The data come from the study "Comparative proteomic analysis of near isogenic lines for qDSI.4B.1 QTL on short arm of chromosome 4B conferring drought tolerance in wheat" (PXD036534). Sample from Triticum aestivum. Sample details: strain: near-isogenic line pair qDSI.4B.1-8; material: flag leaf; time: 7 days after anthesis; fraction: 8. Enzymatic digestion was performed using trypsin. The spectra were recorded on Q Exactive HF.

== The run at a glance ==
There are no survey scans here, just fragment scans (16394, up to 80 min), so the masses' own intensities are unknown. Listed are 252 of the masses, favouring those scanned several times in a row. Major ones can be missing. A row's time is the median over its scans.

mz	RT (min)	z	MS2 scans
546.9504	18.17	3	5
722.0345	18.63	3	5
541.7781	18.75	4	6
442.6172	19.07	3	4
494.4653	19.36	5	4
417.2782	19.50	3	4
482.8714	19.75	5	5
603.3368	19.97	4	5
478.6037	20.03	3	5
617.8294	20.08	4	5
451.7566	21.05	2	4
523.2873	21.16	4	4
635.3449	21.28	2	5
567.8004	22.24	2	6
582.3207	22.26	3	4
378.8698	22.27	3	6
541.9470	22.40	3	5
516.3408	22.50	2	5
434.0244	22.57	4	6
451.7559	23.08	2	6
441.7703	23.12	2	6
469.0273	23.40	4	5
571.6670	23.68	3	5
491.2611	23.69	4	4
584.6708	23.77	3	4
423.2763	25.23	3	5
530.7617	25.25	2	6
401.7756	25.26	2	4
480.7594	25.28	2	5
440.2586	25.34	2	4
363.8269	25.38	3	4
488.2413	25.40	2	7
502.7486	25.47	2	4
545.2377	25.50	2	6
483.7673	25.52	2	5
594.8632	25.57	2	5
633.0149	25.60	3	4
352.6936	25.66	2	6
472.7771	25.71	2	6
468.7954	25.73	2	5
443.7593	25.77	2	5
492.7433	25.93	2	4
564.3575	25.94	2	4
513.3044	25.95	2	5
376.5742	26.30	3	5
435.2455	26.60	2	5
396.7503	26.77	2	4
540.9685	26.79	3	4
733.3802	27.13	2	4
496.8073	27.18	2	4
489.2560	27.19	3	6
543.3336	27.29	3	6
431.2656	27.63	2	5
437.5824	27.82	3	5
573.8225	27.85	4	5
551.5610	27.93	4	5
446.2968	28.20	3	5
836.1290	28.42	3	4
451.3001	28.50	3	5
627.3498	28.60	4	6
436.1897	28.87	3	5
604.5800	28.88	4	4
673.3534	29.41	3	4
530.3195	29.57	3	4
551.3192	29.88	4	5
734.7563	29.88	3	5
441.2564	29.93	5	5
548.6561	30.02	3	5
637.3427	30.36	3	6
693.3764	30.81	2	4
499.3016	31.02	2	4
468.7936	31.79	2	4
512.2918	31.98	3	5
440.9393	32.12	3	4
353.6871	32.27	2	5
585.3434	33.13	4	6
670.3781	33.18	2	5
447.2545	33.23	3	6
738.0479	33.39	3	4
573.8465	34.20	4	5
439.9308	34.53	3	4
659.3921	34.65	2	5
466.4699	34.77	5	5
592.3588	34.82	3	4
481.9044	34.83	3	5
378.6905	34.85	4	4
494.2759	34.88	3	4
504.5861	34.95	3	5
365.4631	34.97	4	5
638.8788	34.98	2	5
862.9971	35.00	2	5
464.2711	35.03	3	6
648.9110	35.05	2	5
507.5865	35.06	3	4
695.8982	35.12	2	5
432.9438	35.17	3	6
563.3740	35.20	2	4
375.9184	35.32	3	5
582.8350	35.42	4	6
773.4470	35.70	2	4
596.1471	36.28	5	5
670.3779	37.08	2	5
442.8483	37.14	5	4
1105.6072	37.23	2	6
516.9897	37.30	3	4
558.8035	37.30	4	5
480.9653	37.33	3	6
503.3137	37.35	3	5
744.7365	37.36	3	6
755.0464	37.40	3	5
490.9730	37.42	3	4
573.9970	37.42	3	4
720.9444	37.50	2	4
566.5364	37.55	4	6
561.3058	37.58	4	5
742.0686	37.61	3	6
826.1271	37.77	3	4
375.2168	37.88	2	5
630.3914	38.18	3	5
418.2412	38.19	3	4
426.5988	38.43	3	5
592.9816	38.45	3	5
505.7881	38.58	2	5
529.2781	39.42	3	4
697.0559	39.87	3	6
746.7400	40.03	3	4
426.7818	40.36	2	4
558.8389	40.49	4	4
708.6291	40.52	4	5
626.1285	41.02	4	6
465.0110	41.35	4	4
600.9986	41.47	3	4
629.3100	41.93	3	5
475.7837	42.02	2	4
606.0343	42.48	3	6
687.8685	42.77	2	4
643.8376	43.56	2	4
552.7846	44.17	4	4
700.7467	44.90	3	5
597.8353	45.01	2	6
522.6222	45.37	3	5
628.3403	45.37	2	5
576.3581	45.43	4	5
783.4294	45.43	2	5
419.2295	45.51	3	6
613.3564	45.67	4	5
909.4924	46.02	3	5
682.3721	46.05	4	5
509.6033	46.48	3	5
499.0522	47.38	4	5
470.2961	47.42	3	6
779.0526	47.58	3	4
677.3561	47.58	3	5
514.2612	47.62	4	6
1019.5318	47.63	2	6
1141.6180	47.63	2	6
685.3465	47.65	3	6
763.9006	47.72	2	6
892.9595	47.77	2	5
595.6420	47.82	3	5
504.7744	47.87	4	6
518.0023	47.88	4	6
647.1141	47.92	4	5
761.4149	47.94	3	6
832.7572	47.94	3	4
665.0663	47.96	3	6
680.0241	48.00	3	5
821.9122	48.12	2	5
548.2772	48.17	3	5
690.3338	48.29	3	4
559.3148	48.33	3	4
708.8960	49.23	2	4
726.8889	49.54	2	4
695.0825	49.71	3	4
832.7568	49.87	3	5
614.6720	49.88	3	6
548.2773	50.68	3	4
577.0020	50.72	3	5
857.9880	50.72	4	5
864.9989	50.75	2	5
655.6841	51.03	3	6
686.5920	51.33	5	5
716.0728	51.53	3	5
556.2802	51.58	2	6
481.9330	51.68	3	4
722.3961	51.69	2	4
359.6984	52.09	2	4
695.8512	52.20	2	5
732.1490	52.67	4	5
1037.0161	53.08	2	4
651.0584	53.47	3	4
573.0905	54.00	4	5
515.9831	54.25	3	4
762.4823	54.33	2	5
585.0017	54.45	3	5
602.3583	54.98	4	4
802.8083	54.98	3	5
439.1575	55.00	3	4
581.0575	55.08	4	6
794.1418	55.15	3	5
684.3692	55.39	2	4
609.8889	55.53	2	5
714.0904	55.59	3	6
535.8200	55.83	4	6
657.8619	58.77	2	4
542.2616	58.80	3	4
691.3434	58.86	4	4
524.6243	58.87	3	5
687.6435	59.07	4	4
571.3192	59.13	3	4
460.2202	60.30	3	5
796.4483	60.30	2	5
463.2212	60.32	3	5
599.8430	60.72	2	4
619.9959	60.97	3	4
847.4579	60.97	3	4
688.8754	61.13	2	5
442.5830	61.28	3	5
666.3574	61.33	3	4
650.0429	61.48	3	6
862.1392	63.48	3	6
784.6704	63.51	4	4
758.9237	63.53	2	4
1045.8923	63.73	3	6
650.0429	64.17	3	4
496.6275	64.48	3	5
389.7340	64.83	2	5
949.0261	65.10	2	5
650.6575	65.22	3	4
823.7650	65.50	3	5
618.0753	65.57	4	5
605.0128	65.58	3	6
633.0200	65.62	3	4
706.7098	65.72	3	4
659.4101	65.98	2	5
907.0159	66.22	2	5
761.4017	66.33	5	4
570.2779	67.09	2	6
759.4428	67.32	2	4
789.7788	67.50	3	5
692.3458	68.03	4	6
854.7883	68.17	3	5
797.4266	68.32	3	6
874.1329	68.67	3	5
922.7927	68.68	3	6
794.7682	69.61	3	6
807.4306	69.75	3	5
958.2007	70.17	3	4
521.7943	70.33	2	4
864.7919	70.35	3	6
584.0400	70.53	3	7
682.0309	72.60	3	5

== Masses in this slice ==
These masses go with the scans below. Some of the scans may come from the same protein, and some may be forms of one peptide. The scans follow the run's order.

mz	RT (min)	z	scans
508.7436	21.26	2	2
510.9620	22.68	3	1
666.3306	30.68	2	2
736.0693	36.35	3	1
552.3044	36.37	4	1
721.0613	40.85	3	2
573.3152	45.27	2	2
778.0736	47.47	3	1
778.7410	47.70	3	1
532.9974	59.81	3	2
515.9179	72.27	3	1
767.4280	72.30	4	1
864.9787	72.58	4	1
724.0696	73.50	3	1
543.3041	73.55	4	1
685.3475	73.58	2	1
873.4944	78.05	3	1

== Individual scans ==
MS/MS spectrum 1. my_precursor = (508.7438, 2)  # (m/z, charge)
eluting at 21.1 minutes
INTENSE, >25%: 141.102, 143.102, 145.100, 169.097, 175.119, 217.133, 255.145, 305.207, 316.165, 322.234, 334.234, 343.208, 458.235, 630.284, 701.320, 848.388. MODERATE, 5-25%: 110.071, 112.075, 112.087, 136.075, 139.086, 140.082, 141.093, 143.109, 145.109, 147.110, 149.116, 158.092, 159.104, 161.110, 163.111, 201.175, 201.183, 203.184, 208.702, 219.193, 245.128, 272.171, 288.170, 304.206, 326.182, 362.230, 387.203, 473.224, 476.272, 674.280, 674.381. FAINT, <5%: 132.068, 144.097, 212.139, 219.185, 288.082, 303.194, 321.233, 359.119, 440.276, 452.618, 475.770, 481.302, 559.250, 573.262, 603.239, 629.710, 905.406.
Ranked matches:
1. [+42.0106]-MDNISAAPR | less likely, 35%
Fragment assignments:
y1: 175.119
y2: 272.171
y3: 343.208
b5: 603.239
b6: 674.280
y1-NH3: 158.092
y2-NH3: 255.145
y3-NH3: 326.182
immonium R-NH3: 112.087

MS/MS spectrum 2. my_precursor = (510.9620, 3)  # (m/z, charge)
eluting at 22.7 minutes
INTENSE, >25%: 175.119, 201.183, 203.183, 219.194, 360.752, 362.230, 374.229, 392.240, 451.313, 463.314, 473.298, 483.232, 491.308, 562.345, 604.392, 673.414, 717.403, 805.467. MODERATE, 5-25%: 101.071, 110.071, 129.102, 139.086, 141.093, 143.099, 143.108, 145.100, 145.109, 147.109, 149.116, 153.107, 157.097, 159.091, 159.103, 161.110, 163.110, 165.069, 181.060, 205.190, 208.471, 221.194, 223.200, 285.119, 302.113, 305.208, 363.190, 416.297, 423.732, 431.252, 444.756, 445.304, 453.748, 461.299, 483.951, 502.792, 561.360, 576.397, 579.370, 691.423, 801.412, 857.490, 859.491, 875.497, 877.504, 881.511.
Ranked matches:
1. [+304.2054]-SVLSNM[+15.9949]QK[+304.2054] | almost certain, 99%
Fragment assignments:
y1: 451.313
y2: 579.370
b1: 392.240
b2: 491.308
b3: 604.392
b4: 691.423
b5: 805.467
y2-H2O: 561.360
y2-NH3: 562.345
b2-H2O: 473.298
b4-H2O: 673.414
a2: 463.314
a3: 576.397
immonium Q: 101.071
intact tag: 305.208

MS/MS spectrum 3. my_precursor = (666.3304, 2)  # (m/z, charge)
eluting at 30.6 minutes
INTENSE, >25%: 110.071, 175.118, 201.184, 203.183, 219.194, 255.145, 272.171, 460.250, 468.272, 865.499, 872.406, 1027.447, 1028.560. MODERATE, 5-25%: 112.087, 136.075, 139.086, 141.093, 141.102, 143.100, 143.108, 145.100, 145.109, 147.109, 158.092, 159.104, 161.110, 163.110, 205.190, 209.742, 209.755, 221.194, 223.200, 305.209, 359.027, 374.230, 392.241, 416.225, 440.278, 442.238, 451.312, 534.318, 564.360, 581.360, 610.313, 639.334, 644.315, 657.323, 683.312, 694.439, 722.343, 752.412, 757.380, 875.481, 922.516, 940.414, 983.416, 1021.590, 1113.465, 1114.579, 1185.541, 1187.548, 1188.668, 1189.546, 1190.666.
Ranked matches:
1. [+304.2054]-SSMFDSTPR | almost certain, 99%
Fragment assignments:
y1: 175.118
y2: 272.171
y4: 460.250
y6: 722.343
y8: 940.414
b1: 392.241
b3: 610.313
b4: 757.380
b5: 872.406
y1-NH3: 158.092
y2-NH3: 255.145
y4-H2O: 442.238
p-H2O 2+: 657.323
immonium R-NH3: 112.087
intact tag: 305.209
Probably mixed in: [+304.2054]-YILNNVHR (2+), giving b2 581.360, b3 694.439, y6 752.412, y7 865.499, b6 1021.590

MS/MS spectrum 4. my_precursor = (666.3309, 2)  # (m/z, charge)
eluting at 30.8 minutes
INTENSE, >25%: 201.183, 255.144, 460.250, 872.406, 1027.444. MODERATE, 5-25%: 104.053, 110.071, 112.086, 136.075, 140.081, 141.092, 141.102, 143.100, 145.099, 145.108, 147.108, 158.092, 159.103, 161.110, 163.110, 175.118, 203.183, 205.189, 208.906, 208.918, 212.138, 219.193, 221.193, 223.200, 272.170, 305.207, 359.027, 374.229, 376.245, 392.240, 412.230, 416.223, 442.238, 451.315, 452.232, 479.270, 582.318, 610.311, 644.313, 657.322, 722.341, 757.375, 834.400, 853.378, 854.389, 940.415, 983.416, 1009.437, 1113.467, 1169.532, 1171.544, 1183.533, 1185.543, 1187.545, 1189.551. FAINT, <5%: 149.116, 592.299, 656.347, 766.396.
Same precursor as scan 3 and at about the same time. The peaks in common include scan 3's b3, b4, b5, y1, y2, y4, y6 and y8.
Ranked matches:
1. [+304.2054]-SSMFDSTPR | almost certain, 99%
Fragment assignments:
y1: 175.118
y2: 272.170
y4: 460.250
y6: 722.341
y7: 853.378
y8: 940.415
b1: 392.240
b2: 479.270
b3: 610.311
b4: 757.375
b5: 872.406
y1-NH3: 158.092
y2-NH3: 255.144
y4-H2O: 442.238
b3-H2O: 592.299
b5-H2O: 854.389
a3: 582.318
p-H2O 2+: 657.322
immonium M: 104.053
immonium R-NH3: 112.086
intact tag: 305.207

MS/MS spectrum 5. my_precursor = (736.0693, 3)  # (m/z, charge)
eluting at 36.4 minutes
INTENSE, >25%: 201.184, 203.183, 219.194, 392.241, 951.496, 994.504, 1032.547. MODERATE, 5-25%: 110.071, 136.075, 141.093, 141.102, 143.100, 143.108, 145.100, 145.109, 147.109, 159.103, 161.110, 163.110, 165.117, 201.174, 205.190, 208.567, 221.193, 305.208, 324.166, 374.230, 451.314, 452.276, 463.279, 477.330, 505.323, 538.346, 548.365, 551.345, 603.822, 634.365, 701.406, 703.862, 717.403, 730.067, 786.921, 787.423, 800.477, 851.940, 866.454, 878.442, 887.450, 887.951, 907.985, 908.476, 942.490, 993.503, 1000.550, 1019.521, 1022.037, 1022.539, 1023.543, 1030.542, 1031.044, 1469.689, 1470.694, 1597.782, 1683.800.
Ranked matches:
1. [+304.2054]-SLETMPSRAEVYSK[+304.2054] | almost certain, 99%
Fragment assignments:
y1: 451.314
y2: 538.346
y3: 701.406
y4: 800.477
y6: 1000.550
y11 2+: 786.921
y13 2+: 907.985
b1: 392.241
b2: 505.323
b3: 634.365
b5: 866.454
b8 2+: 603.822
b10 2+: 703.862
b13 2+: 878.442
b4-H2O: 717.403
a2: 477.330
p-H2O 3+: 730.067
immonium Y: 136.075
intact tag: 305.208

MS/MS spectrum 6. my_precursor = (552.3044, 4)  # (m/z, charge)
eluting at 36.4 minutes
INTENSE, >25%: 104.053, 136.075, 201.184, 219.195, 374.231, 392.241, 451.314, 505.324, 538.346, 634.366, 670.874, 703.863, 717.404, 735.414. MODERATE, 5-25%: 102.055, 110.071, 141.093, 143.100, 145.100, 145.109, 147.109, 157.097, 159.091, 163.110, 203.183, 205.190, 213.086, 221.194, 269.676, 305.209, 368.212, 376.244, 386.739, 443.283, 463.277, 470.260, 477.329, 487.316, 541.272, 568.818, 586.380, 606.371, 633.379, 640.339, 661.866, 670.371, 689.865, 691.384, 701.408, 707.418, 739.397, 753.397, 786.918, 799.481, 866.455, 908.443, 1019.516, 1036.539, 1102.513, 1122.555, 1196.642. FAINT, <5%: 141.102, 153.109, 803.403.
Same neutral mass as scan 5, at another charge and at about the same time. The peaks in common include that scan's b2, b3, b5, b10 2+, y1, y2, y3 and y11 2+.
Ranked matches:
1. [+304.2054]-SLETMPSRAEVYSK[+304.2054] | almost certain, 99%
Fragment assignments:
y1: 451.314
y2: 538.346
y2 2+: 269.676
y3: 701.408
y9 2+: 670.874
y11 2+: 786.918
b1: 392.241
b2: 505.324
b3: 634.366
b4: 735.414
b5: 866.455
b10 2+: 703.863
b11 2+: 753.397
y9-H2O 2+: 661.866
b2-H2O: 487.316
b4-H2O: 717.404
a2: 477.329
a3: 606.371
a4: 707.418
PSRAE internal: 541.272
PSRAEV internal: 640.339
immonium E: 102.055
immonium M: 104.053
immonium Y: 136.075
intact tag: 305.209

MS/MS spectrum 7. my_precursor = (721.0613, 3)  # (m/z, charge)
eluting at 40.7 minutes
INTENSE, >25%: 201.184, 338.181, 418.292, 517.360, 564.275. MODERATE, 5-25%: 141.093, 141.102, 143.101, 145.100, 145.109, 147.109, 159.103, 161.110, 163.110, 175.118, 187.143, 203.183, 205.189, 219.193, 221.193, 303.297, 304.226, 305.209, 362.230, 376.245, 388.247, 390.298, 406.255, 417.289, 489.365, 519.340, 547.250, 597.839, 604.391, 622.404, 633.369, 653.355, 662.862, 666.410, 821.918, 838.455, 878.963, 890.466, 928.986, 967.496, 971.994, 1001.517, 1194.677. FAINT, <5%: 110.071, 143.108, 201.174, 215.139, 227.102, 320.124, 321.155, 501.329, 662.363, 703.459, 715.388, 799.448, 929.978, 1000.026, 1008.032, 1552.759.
Ranked matches:
1. [+304.2054]-TLFGDEPTK[+304.2054]PEYR | almost certain, 99%
Fragment assignments:
y1: 175.118
y2: 338.181
y4: 564.275
y7: 1194.677
y7 2+: 597.839
y8 2+: 662.363
y11 2+: 821.918
b1: 406.255
b2: 519.340
b3: 666.410
b5: 838.455
b6: 967.496
b9 2+: 799.448
y2-NH3: 321.155
y4-NH3: 547.250
y8-H2O 2+: 653.355
b2-H2O: 501.329
p-NH3 3+: 715.388
FGD internal: 320.124
intact tag: 305.209
y8 2+ isotope: 662.862

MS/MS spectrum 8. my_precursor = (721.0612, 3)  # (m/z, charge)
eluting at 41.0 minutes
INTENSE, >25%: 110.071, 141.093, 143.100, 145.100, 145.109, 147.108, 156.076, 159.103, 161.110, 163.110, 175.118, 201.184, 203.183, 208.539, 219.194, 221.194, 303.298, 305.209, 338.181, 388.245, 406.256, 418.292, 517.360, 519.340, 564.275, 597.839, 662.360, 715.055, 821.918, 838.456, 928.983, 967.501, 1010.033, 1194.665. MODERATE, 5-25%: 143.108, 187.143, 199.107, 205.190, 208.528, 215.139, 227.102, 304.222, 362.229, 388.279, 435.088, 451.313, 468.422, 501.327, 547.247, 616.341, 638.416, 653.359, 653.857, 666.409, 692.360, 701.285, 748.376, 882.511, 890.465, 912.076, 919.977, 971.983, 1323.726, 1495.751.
Same precursor as scan 7 and at about the same time. Shared peaks include that scan's b6, y1, y2, y4, y7, y7 2+, y8 2+ and y11 2+.
Ranked matches:
1. [+304.2054]-TLFGDEPTK[+304.2054]PEYR | almost certain, 99%
Fragment assignments:
y1: 175.118
y2: 338.181
y4: 564.275
y7: 1194.665
y7 2+: 597.839
y8: 1323.726
y8 2+: 662.360
y10: 1495.751
y10 2+: 748.376
y11 2+: 821.918
b1: 406.256
b2: 519.340
b3: 666.409
b5: 838.456
b6: 967.501
y4-NH3: 547.247
y8-H2O 2+: 653.359
y8-NH3 2+: 653.857
b2-H2O: 501.327
a3: 638.416
p-H2O 3+: 715.055
intact tag: 305.209

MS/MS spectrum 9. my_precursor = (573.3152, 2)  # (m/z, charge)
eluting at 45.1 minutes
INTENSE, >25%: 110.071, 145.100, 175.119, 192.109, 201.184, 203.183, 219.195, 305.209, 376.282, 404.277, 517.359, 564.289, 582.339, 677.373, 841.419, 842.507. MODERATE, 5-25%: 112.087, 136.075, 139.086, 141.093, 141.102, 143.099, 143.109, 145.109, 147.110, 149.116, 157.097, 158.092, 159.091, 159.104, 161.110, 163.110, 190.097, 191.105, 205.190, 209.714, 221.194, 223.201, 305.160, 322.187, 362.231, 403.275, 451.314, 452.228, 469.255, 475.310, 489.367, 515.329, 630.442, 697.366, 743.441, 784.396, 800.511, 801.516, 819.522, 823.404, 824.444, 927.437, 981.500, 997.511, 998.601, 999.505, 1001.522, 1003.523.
Ranked matches:
1. [+304.2054]-GSDLFFR | almost certain, 99%
Fragment assignments:
y1: 175.119
y2: 322.187
y3: 469.255
y4: 582.339
y5: 697.366
y6: 784.396
b1: 362.231
b3: 564.289
b4: 677.373
b5: 824.444
y1-NH3: 158.092
y2-NH3: 305.160
y3-NH3: 452.228
immonium R-NH3: 112.087

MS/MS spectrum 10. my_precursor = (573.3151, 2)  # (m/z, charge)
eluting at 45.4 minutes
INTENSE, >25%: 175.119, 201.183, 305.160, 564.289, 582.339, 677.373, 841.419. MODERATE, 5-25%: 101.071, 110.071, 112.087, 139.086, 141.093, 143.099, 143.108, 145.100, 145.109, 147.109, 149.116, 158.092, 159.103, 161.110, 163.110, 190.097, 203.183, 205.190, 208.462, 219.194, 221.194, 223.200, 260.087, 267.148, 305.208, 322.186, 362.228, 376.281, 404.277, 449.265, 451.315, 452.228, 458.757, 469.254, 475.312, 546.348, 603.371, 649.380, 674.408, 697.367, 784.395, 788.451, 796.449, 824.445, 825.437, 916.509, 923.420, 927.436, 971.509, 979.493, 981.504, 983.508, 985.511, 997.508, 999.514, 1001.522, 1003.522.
The same precursor as scan 9 and at about the same time. Recurring here: that scan's b4, b5, y1, y2, y3, y4, y5 and y6.
Ranked matches:
1. [+304.2054]-GSDLFFR | almost certain, 99%
Fragment assignments:
y1: 175.119
y2: 322.186
y3: 469.254
y4: 582.339
y5: 697.367
y6: 784.395
b1: 362.228
b2: 449.265
b3: 564.289
b4: 677.373
b5: 824.445
b6: 971.509
y1-NH3: 158.092
y2-NH3: 305.160
y3-NH3: 452.228
a4: 649.380
a5: 796.449
immonium R-NH3: 112.087

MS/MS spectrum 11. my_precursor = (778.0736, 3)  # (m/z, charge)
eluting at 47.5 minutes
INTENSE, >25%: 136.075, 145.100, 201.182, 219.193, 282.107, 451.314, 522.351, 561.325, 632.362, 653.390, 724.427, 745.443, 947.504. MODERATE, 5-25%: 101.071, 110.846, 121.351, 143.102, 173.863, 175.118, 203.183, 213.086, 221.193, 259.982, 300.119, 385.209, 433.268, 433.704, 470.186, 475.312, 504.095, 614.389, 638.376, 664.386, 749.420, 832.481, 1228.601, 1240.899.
Ranked matches:
1. [+304.2054]-GAQAISDPDSFSQAMAK[+304.2054] | almost certain, 99%
Fragment assignments:
y1: 451.314
y2: 522.351
y3: 653.390
y4: 724.427
b2: 433.268
b3: 561.325
b4: 632.362
b5: 745.443
b6: 832.481
b7: 947.504
b10-H2O: 1228.601
DP internal: 213.086
SDP-H2O internal: 282.107
SDP internal: 300.119
immonium Q: 101.071

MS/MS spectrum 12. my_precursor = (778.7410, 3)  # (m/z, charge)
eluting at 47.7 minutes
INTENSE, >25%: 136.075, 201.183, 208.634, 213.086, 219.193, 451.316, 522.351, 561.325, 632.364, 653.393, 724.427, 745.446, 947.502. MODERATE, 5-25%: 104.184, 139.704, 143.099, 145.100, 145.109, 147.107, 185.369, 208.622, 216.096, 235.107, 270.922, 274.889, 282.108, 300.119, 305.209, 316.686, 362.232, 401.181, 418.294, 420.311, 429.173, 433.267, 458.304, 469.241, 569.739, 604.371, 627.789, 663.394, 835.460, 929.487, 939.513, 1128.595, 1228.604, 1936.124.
Ranked matches:
1. [+304.2054]-GAQAISDPDSFSQAMAK[+304.2054] via the M+2 peak | almost certain, 99%
Fragment assignments:
y1: 451.316
y2: 522.351
y3: 653.393
y4: 724.427
y6: 939.513
b1: 362.232
b2: 433.267
b3: 561.325
b4: 632.364
b5: 745.446
b7: 947.502
y5-NH3: 835.460
b7-H2O: 929.487
b10-H2O: 1228.604
a4: 604.371
DP internal: 213.086
SQ internal: 216.096
SF internal: 235.107
SDP-H2O internal: 282.108
SDP internal: 300.119
intact tag: 305.209

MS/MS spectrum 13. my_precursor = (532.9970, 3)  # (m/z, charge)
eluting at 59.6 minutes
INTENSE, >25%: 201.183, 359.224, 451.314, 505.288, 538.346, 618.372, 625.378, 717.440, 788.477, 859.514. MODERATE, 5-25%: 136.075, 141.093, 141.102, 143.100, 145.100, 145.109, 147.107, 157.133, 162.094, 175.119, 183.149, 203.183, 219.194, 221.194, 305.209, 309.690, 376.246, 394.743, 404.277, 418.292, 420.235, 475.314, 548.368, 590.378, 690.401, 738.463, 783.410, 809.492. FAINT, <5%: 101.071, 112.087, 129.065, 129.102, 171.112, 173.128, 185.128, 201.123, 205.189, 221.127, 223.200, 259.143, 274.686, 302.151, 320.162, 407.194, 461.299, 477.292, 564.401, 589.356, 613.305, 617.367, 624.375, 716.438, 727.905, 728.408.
Ranked matches:
1. [+304.2054]-AEIVAALSSK[+304.2054] | almost certain, 99%
Fragment assignments:
y1: 451.314
y2: 538.346
y3: 625.378
y4: 738.463
y5: 809.492
b1: 376.246
b2: 505.288
b3: 618.372
b4: 717.440
b5: 788.477
b6: 859.514
a2: 477.292
a3: 590.378
AL-CO internal: 157.133
VA internal: 171.112
LS-CO internal: 173.128
AL internal: 185.128
LS internal: 201.123
intact tag: 305.209

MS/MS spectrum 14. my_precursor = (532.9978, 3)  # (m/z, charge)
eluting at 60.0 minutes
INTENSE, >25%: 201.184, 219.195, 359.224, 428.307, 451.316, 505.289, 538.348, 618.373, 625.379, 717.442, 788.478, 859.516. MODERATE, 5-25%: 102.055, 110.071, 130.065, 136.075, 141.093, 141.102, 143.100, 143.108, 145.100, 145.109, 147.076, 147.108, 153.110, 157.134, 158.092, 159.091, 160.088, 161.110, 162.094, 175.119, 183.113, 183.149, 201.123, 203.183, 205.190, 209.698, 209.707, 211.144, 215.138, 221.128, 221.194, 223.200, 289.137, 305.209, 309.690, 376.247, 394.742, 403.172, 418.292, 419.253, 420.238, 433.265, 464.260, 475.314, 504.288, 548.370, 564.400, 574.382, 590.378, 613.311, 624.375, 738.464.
Same precursor as scan 13 and at about the same time. Recurring here: scan 13's b3, b4, b5, b6, y1, y2, y3 and y4.
Ranked matches:
1. [+304.2054]-AEIVAALSSK[+304.2054] | almost certain, 99%
Fragment assignments:
y1: 451.316
y2: 538.348
y3: 625.379
y4: 738.464
b1: 376.247
b2: 505.289
b3: 618.373
b4: 717.442
b5: 788.478
b6: 859.516
a3: 590.378
LS-H2O internal: 183.113
LS internal: 201.123
immonium E: 102.055
intact tag: 305.209

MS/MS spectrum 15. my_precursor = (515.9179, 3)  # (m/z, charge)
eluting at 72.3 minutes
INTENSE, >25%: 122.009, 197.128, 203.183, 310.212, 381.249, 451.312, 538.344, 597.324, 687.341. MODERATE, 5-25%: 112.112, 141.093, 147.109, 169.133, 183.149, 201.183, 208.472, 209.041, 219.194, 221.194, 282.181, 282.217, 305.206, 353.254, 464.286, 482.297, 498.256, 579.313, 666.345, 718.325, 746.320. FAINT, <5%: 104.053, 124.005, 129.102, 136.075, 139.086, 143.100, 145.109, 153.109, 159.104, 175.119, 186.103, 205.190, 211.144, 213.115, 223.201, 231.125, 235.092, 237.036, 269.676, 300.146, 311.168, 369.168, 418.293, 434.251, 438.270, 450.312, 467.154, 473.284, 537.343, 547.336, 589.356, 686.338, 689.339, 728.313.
Ranked matches: not identified

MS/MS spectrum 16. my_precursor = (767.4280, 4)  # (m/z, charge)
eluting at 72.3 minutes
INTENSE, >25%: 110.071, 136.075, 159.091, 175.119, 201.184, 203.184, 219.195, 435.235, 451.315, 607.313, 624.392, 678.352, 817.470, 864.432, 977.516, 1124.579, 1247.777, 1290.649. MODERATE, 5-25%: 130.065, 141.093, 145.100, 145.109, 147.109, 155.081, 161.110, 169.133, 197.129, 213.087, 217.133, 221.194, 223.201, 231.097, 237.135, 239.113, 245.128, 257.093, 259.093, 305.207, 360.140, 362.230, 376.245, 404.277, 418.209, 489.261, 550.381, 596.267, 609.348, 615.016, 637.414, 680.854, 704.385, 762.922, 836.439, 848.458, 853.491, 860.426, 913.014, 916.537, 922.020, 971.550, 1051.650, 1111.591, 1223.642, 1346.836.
Ranked matches:
1. [+304.2054]-GMNAWLFVHTEEVPVALK[+304.2054]PYR via the M+1 peak | almost certain, 99%
Fragment assignments:
y1: 175.119
y3: 435.235
y6: 1051.650
y8: 1247.777
y8 2+: 624.392
y9: 1346.836
y12 2+: 853.491
y13 2+: 922.020
y13 3+: 615.016
y14 2+: 971.550
b1: 362.230
b3: 607.313
b4: 678.352
b5: 864.432
b6: 977.516
b7: 1124.579
b8: 1223.642
b9 2+: 680.854
b12 2+: 860.426
y3-NH3: 418.209
y13-H2O 2+: 913.014
a5: 836.439
p-NH3 4+: 762.922
VP-CO internal: 169.133
VP internal: 197.129
TE-H2O internal: 213.087
TE internal: 231.097
VH internal: 237.135
HT internal: 239.113
EE internal: 259.093
TEE internal: 360.140
immonium H: 110.071
immonium Y: 136.075
immonium W: 159.091

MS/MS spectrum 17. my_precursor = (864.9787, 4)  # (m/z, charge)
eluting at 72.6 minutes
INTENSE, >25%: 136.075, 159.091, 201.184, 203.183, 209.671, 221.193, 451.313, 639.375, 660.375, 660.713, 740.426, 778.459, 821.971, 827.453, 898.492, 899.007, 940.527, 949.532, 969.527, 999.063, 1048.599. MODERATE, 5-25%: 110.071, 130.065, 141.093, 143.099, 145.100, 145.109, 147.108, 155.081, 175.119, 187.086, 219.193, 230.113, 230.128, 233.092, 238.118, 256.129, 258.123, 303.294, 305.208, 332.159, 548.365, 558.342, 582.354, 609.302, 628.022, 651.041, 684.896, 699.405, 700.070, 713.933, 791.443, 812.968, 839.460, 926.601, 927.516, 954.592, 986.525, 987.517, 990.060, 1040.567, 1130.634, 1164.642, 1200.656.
Ranked matches:
1. [+304.2054]-GLNIGSLRPTIESPGTVVYSAAAASTGMK[+304.2054] | almost certain, 99%
Fragment assignments:
y1: 451.313
y2: 582.354
y3: 639.375
y4: 740.426
y5: 827.453
y6: 898.492
y7: 969.527
y8: 1040.567
b8 2+: 558.342
b11 2+: 713.933
b12 2+: 778.459
b13 2+: 821.971
b15 2+: 899.007
b16 2+: 949.532
b17 2+: 999.063
b18 2+: 1048.599
b13-H2O 2+: 812.968
b16-H2O 2+: 940.527
b17-H2O 2+: 990.060
b20-H2O 2+: 1164.642
b21-NH3 2+: 1200.656
PG internal: 155.081
SAA internal: 230.113
PGT-H2O internal: 238.118
PGT internal: 256.129
immonium Y: 136.075
intact tag: 305.208

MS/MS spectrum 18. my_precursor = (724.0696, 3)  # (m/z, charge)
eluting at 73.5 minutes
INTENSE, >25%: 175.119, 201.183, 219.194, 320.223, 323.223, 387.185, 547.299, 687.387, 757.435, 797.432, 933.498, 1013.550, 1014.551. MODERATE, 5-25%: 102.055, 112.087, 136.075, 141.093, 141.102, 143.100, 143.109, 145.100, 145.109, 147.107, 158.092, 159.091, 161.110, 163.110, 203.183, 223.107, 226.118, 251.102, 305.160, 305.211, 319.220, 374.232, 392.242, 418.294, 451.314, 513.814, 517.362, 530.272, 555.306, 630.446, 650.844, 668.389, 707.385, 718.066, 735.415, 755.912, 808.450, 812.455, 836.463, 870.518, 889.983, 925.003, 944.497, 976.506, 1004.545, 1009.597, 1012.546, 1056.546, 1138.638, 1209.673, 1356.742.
Ranked matches:
1. [+304.2054]-SYIEFAERLPLPQFR | almost certain, 99%
Fragment assignments:
y1: 175.119
y4: 547.299
y6: 757.435
y7: 870.518
y8 2+: 513.814
y11 2+: 687.387
y13 2+: 808.450
y14 2+: 889.983
b1: 392.242
b2: 555.306
b3: 668.389
b4: 797.432
b5: 944.497
b8 2+: 650.844
b9 2+: 707.385
b10 2+: 755.912
b11 2+: 812.455
b13 2+: 925.003
y1-NH3: 158.092
y2-NH3: 305.160
y4-NH3: 530.272
y8-NH3: 1009.597
y9-NH3: 1138.638
y10-NH3: 1209.673
y11-NH3: 1356.742
p-H2O 3+: 718.066
immonium E: 102.055
immonium R-NH3: 112.087
immonium Y: 136.075
intact tag: 305.211

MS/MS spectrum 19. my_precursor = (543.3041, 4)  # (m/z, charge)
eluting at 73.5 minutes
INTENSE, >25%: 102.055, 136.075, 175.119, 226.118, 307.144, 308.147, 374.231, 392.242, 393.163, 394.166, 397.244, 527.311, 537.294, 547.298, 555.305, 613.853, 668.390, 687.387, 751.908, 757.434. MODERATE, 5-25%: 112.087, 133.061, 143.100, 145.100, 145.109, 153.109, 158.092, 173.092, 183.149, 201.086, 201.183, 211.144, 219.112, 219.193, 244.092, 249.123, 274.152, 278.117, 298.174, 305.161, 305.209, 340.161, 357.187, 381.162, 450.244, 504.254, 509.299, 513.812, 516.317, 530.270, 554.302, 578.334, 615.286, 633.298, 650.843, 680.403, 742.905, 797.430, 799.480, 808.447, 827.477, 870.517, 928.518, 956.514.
Same neutral mass as scan 18, at another charge and at about the same time. Recurring here: that scan's b8 2+, y1, y4, y6, y7, y8 2+, y11 2+ and y13 2+.
Ranked matches:
1. [+304.2054]-SYIEFAERLPLPQFR | almost certain, 99%
Fragment assignments:
y1: 175.119
y3: 450.244
y4: 547.298
y4 2+: 274.152
y6: 757.434
y7: 870.517
y8 2+: 513.812
y9 2+: 578.334
y10 2+: 613.853
y11 2+: 687.387
y12 2+: 751.908
y13 2+: 808.447
b1: 392.242
b2: 555.305
b3: 668.390
b4: 797.430
b8 2+: 650.843
y1-NH3: 158.092
y2-NH3: 305.161
y4-NH3: 530.270
y12-H2O 2+: 742.905
b2-H2O: 537.294
a2: 527.311
AE-CO internal: 173.092
LP-CO internal: 183.149
AE internal: 201.086
LP internal: 211.144
FA internal: 219.112
PQ internal: 226.118
AER internal: 357.187
FAER internal: 504.254
immonium E: 102.055
immonium R-NH3: 112.087
immonium Y: 136.075

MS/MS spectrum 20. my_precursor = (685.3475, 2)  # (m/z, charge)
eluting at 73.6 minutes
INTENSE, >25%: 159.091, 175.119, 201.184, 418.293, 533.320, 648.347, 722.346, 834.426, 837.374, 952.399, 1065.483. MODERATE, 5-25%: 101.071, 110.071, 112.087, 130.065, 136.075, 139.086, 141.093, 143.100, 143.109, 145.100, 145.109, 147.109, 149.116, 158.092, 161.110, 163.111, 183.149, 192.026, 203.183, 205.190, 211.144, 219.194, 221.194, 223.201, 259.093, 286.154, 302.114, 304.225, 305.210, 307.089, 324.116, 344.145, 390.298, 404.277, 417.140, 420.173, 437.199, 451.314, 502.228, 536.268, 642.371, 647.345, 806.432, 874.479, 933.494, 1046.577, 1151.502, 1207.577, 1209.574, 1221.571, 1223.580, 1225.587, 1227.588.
Ranked matches:
1. [+304.2054]-LDDWVLC[+45.9877]R | almost certain, 99%
Fragment assignments:
y1: 175.119
y2: 324.116
y3: 437.199
y4: 536.268
y5: 722.346
y6: 837.374
y7: 952.399
b1: 418.293
b2: 533.320
b3: 648.347
b4: 834.426
b5: 933.494
b6: 1046.577
y1-NH3: 158.092
y2-NH3: 307.089
y3-NH3: 420.173
a1: 390.298
a4: 806.432
WV internal: 286.154
DW internal: 302.114
DDW internal: 417.140
immonium R-NH3: 112.087
immonium W: 159.091
intact tag: 305.210

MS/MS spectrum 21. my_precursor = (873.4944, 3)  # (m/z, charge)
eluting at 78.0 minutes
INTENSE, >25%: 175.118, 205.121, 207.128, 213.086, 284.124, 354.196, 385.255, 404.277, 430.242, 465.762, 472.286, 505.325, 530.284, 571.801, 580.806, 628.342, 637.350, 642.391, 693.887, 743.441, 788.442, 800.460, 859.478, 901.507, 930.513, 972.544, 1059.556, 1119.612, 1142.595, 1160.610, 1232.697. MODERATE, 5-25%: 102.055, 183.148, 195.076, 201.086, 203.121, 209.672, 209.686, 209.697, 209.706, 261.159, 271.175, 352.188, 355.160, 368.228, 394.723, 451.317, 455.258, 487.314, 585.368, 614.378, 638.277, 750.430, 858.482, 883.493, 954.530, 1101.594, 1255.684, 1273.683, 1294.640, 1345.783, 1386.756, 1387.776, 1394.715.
Ranked matches:
1. [+304.2054]-VTPADAAETLLLFATGTGISPIR | almost certain, 99%
Fragment assignments:
y1: 175.118
y3: 385.255
y4: 472.286
y5: 585.368
y6: 642.391
y7: 743.441
y8: 800.460
y9: 901.507
y10: 972.544
y11: 1119.612
y12: 1232.697
y13: 1345.783
b1: 404.277
b2: 505.325
b5: 788.442
b6: 859.478
b7: 930.513
b8: 1059.556
b9: 1160.610
b10: 1273.683
b11: 1386.756
y2-NH3: 271.175
y3-NH3: 368.228
y4-NH3: 455.258
y9-H2O: 883.493
y10-H2O: 954.530
y11-H2O: 1101.594
b2-H2O: 487.314
b9-H2O: 1142.595
b10-H2O: 1255.684
AE internal: 201.086
LF internal: 261.159
PAD internal: 284.124
PADA internal: 355.160
immonium E: 102.055

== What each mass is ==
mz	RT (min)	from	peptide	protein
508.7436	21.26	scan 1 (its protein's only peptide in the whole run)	[+42.0106]-MDNISAAPR (only a guess)	non-specific serine/threonine protein kinase (A0A7H4LAF4), if the peptide is right (rests on one peptide)
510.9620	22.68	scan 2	[+304.2054]-SVLSNM[+15.9949]QK[+304.2054]	2-oxoadipate dioxygenase/decarboxylase (A0A3B5ZTI0)
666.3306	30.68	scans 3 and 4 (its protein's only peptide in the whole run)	[+304.2054]-SSMFDSTPR	non-reducing end alpha-L-arabinofuranosidase (A0A9R1GUL5) (rests on one peptide)
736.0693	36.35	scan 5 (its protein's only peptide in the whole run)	[+304.2054]-SLETMPSRAEVYSK[+304.2054]	Large ribosomal subunit protein uL10c (A0A3B6ITQ9) (rests on one peptide)
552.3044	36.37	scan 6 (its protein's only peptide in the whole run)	[+304.2054]-SLETMPSRAEVYSK[+304.2054]	Large ribosomal subunit protein uL10c (A0A3B6ITQ9) (rests on one peptide)
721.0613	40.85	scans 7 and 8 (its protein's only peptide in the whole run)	[+304.2054]-TLFGDEPTK[+304.2054]PEYR	Glutathione reductase (A0A3B6JM67) (rests on one peptide)
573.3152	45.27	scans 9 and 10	[+304.2054]-GSDLFFR	2-oxoadipate dioxygenase/decarboxylase (A0A3B5ZTI0)
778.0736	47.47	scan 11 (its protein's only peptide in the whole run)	[+304.2054]-GAQAISDPDSFSQAMAK[+304.2054]	Shikimate kinase (A0A9R1JSC8) (rests on one peptide)
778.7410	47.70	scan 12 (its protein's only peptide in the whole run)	[+304.2054]-GAQAISDPDSFSQAMAK[+304.2054] via the M+2 peak	Shikimate kinase (A0A9R1JSC8) (rests on one peptide)
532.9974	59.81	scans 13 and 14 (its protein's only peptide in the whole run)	[+304.2054]-AEIVAALSSK[+304.2054]	Probable alanine--tRNA ligase, chloroplastic (A0A3B6TMV0) (rests on one peptide)
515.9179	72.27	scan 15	unknown	-
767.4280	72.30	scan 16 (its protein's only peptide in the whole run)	[+304.2054]-GMNAWLFVHTEEVPVALK[+304.2054]PYR via the M+1 peak	Large ribosomal subunit protein uL10c (A0A3B6ITQ9) (rests on one peptide)
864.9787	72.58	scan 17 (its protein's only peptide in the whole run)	[+304.2054]-GLNIGSLRPTIESPGTVVYSAAAASTGMK[+304.2054]	H15 domain-containing protein (A0A9R1ITM4) (rests on one peptide)
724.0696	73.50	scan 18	[+304.2054]-SYIEFAERLPLPQFR	2-oxoadipate dioxygenase/decarboxylase (A0A3B5ZTI0)
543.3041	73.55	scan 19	[+304.2054]-SYIEFAERLPLPQFR	2-oxoadipate dioxygenase/decarboxylase (A0A3B5ZTI0)
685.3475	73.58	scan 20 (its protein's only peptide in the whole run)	[+304.2054]-LDDWVLC[+45.9877]R	NAC domain-containing protein (A0A3B6NMS6) (rests on one peptide)
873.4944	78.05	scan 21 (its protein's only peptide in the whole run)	[+304.2054]-VTPADAAETLLLFATGTGISPIR	FAD-binding FR-type domain-containing protein (A0A3B6ARN8) (rests on one peptide)

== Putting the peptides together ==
- Scans 2, 9, 10, 18 and 19: 3 peptides of 2-oxoadipate dioxygenase/decarboxylase (LOC123180973, A0A3B5ZTI0). These scans cover residues 62-76 and 309-323 of its 361 residues.
- Scans 5, 6 and 16: 2 peptides of Large ribosomal subunit protein uL10c (LOC123092508, A0A3B6ITQ9). These scans cover residues 111-131 and 162-175 of its 220 residues.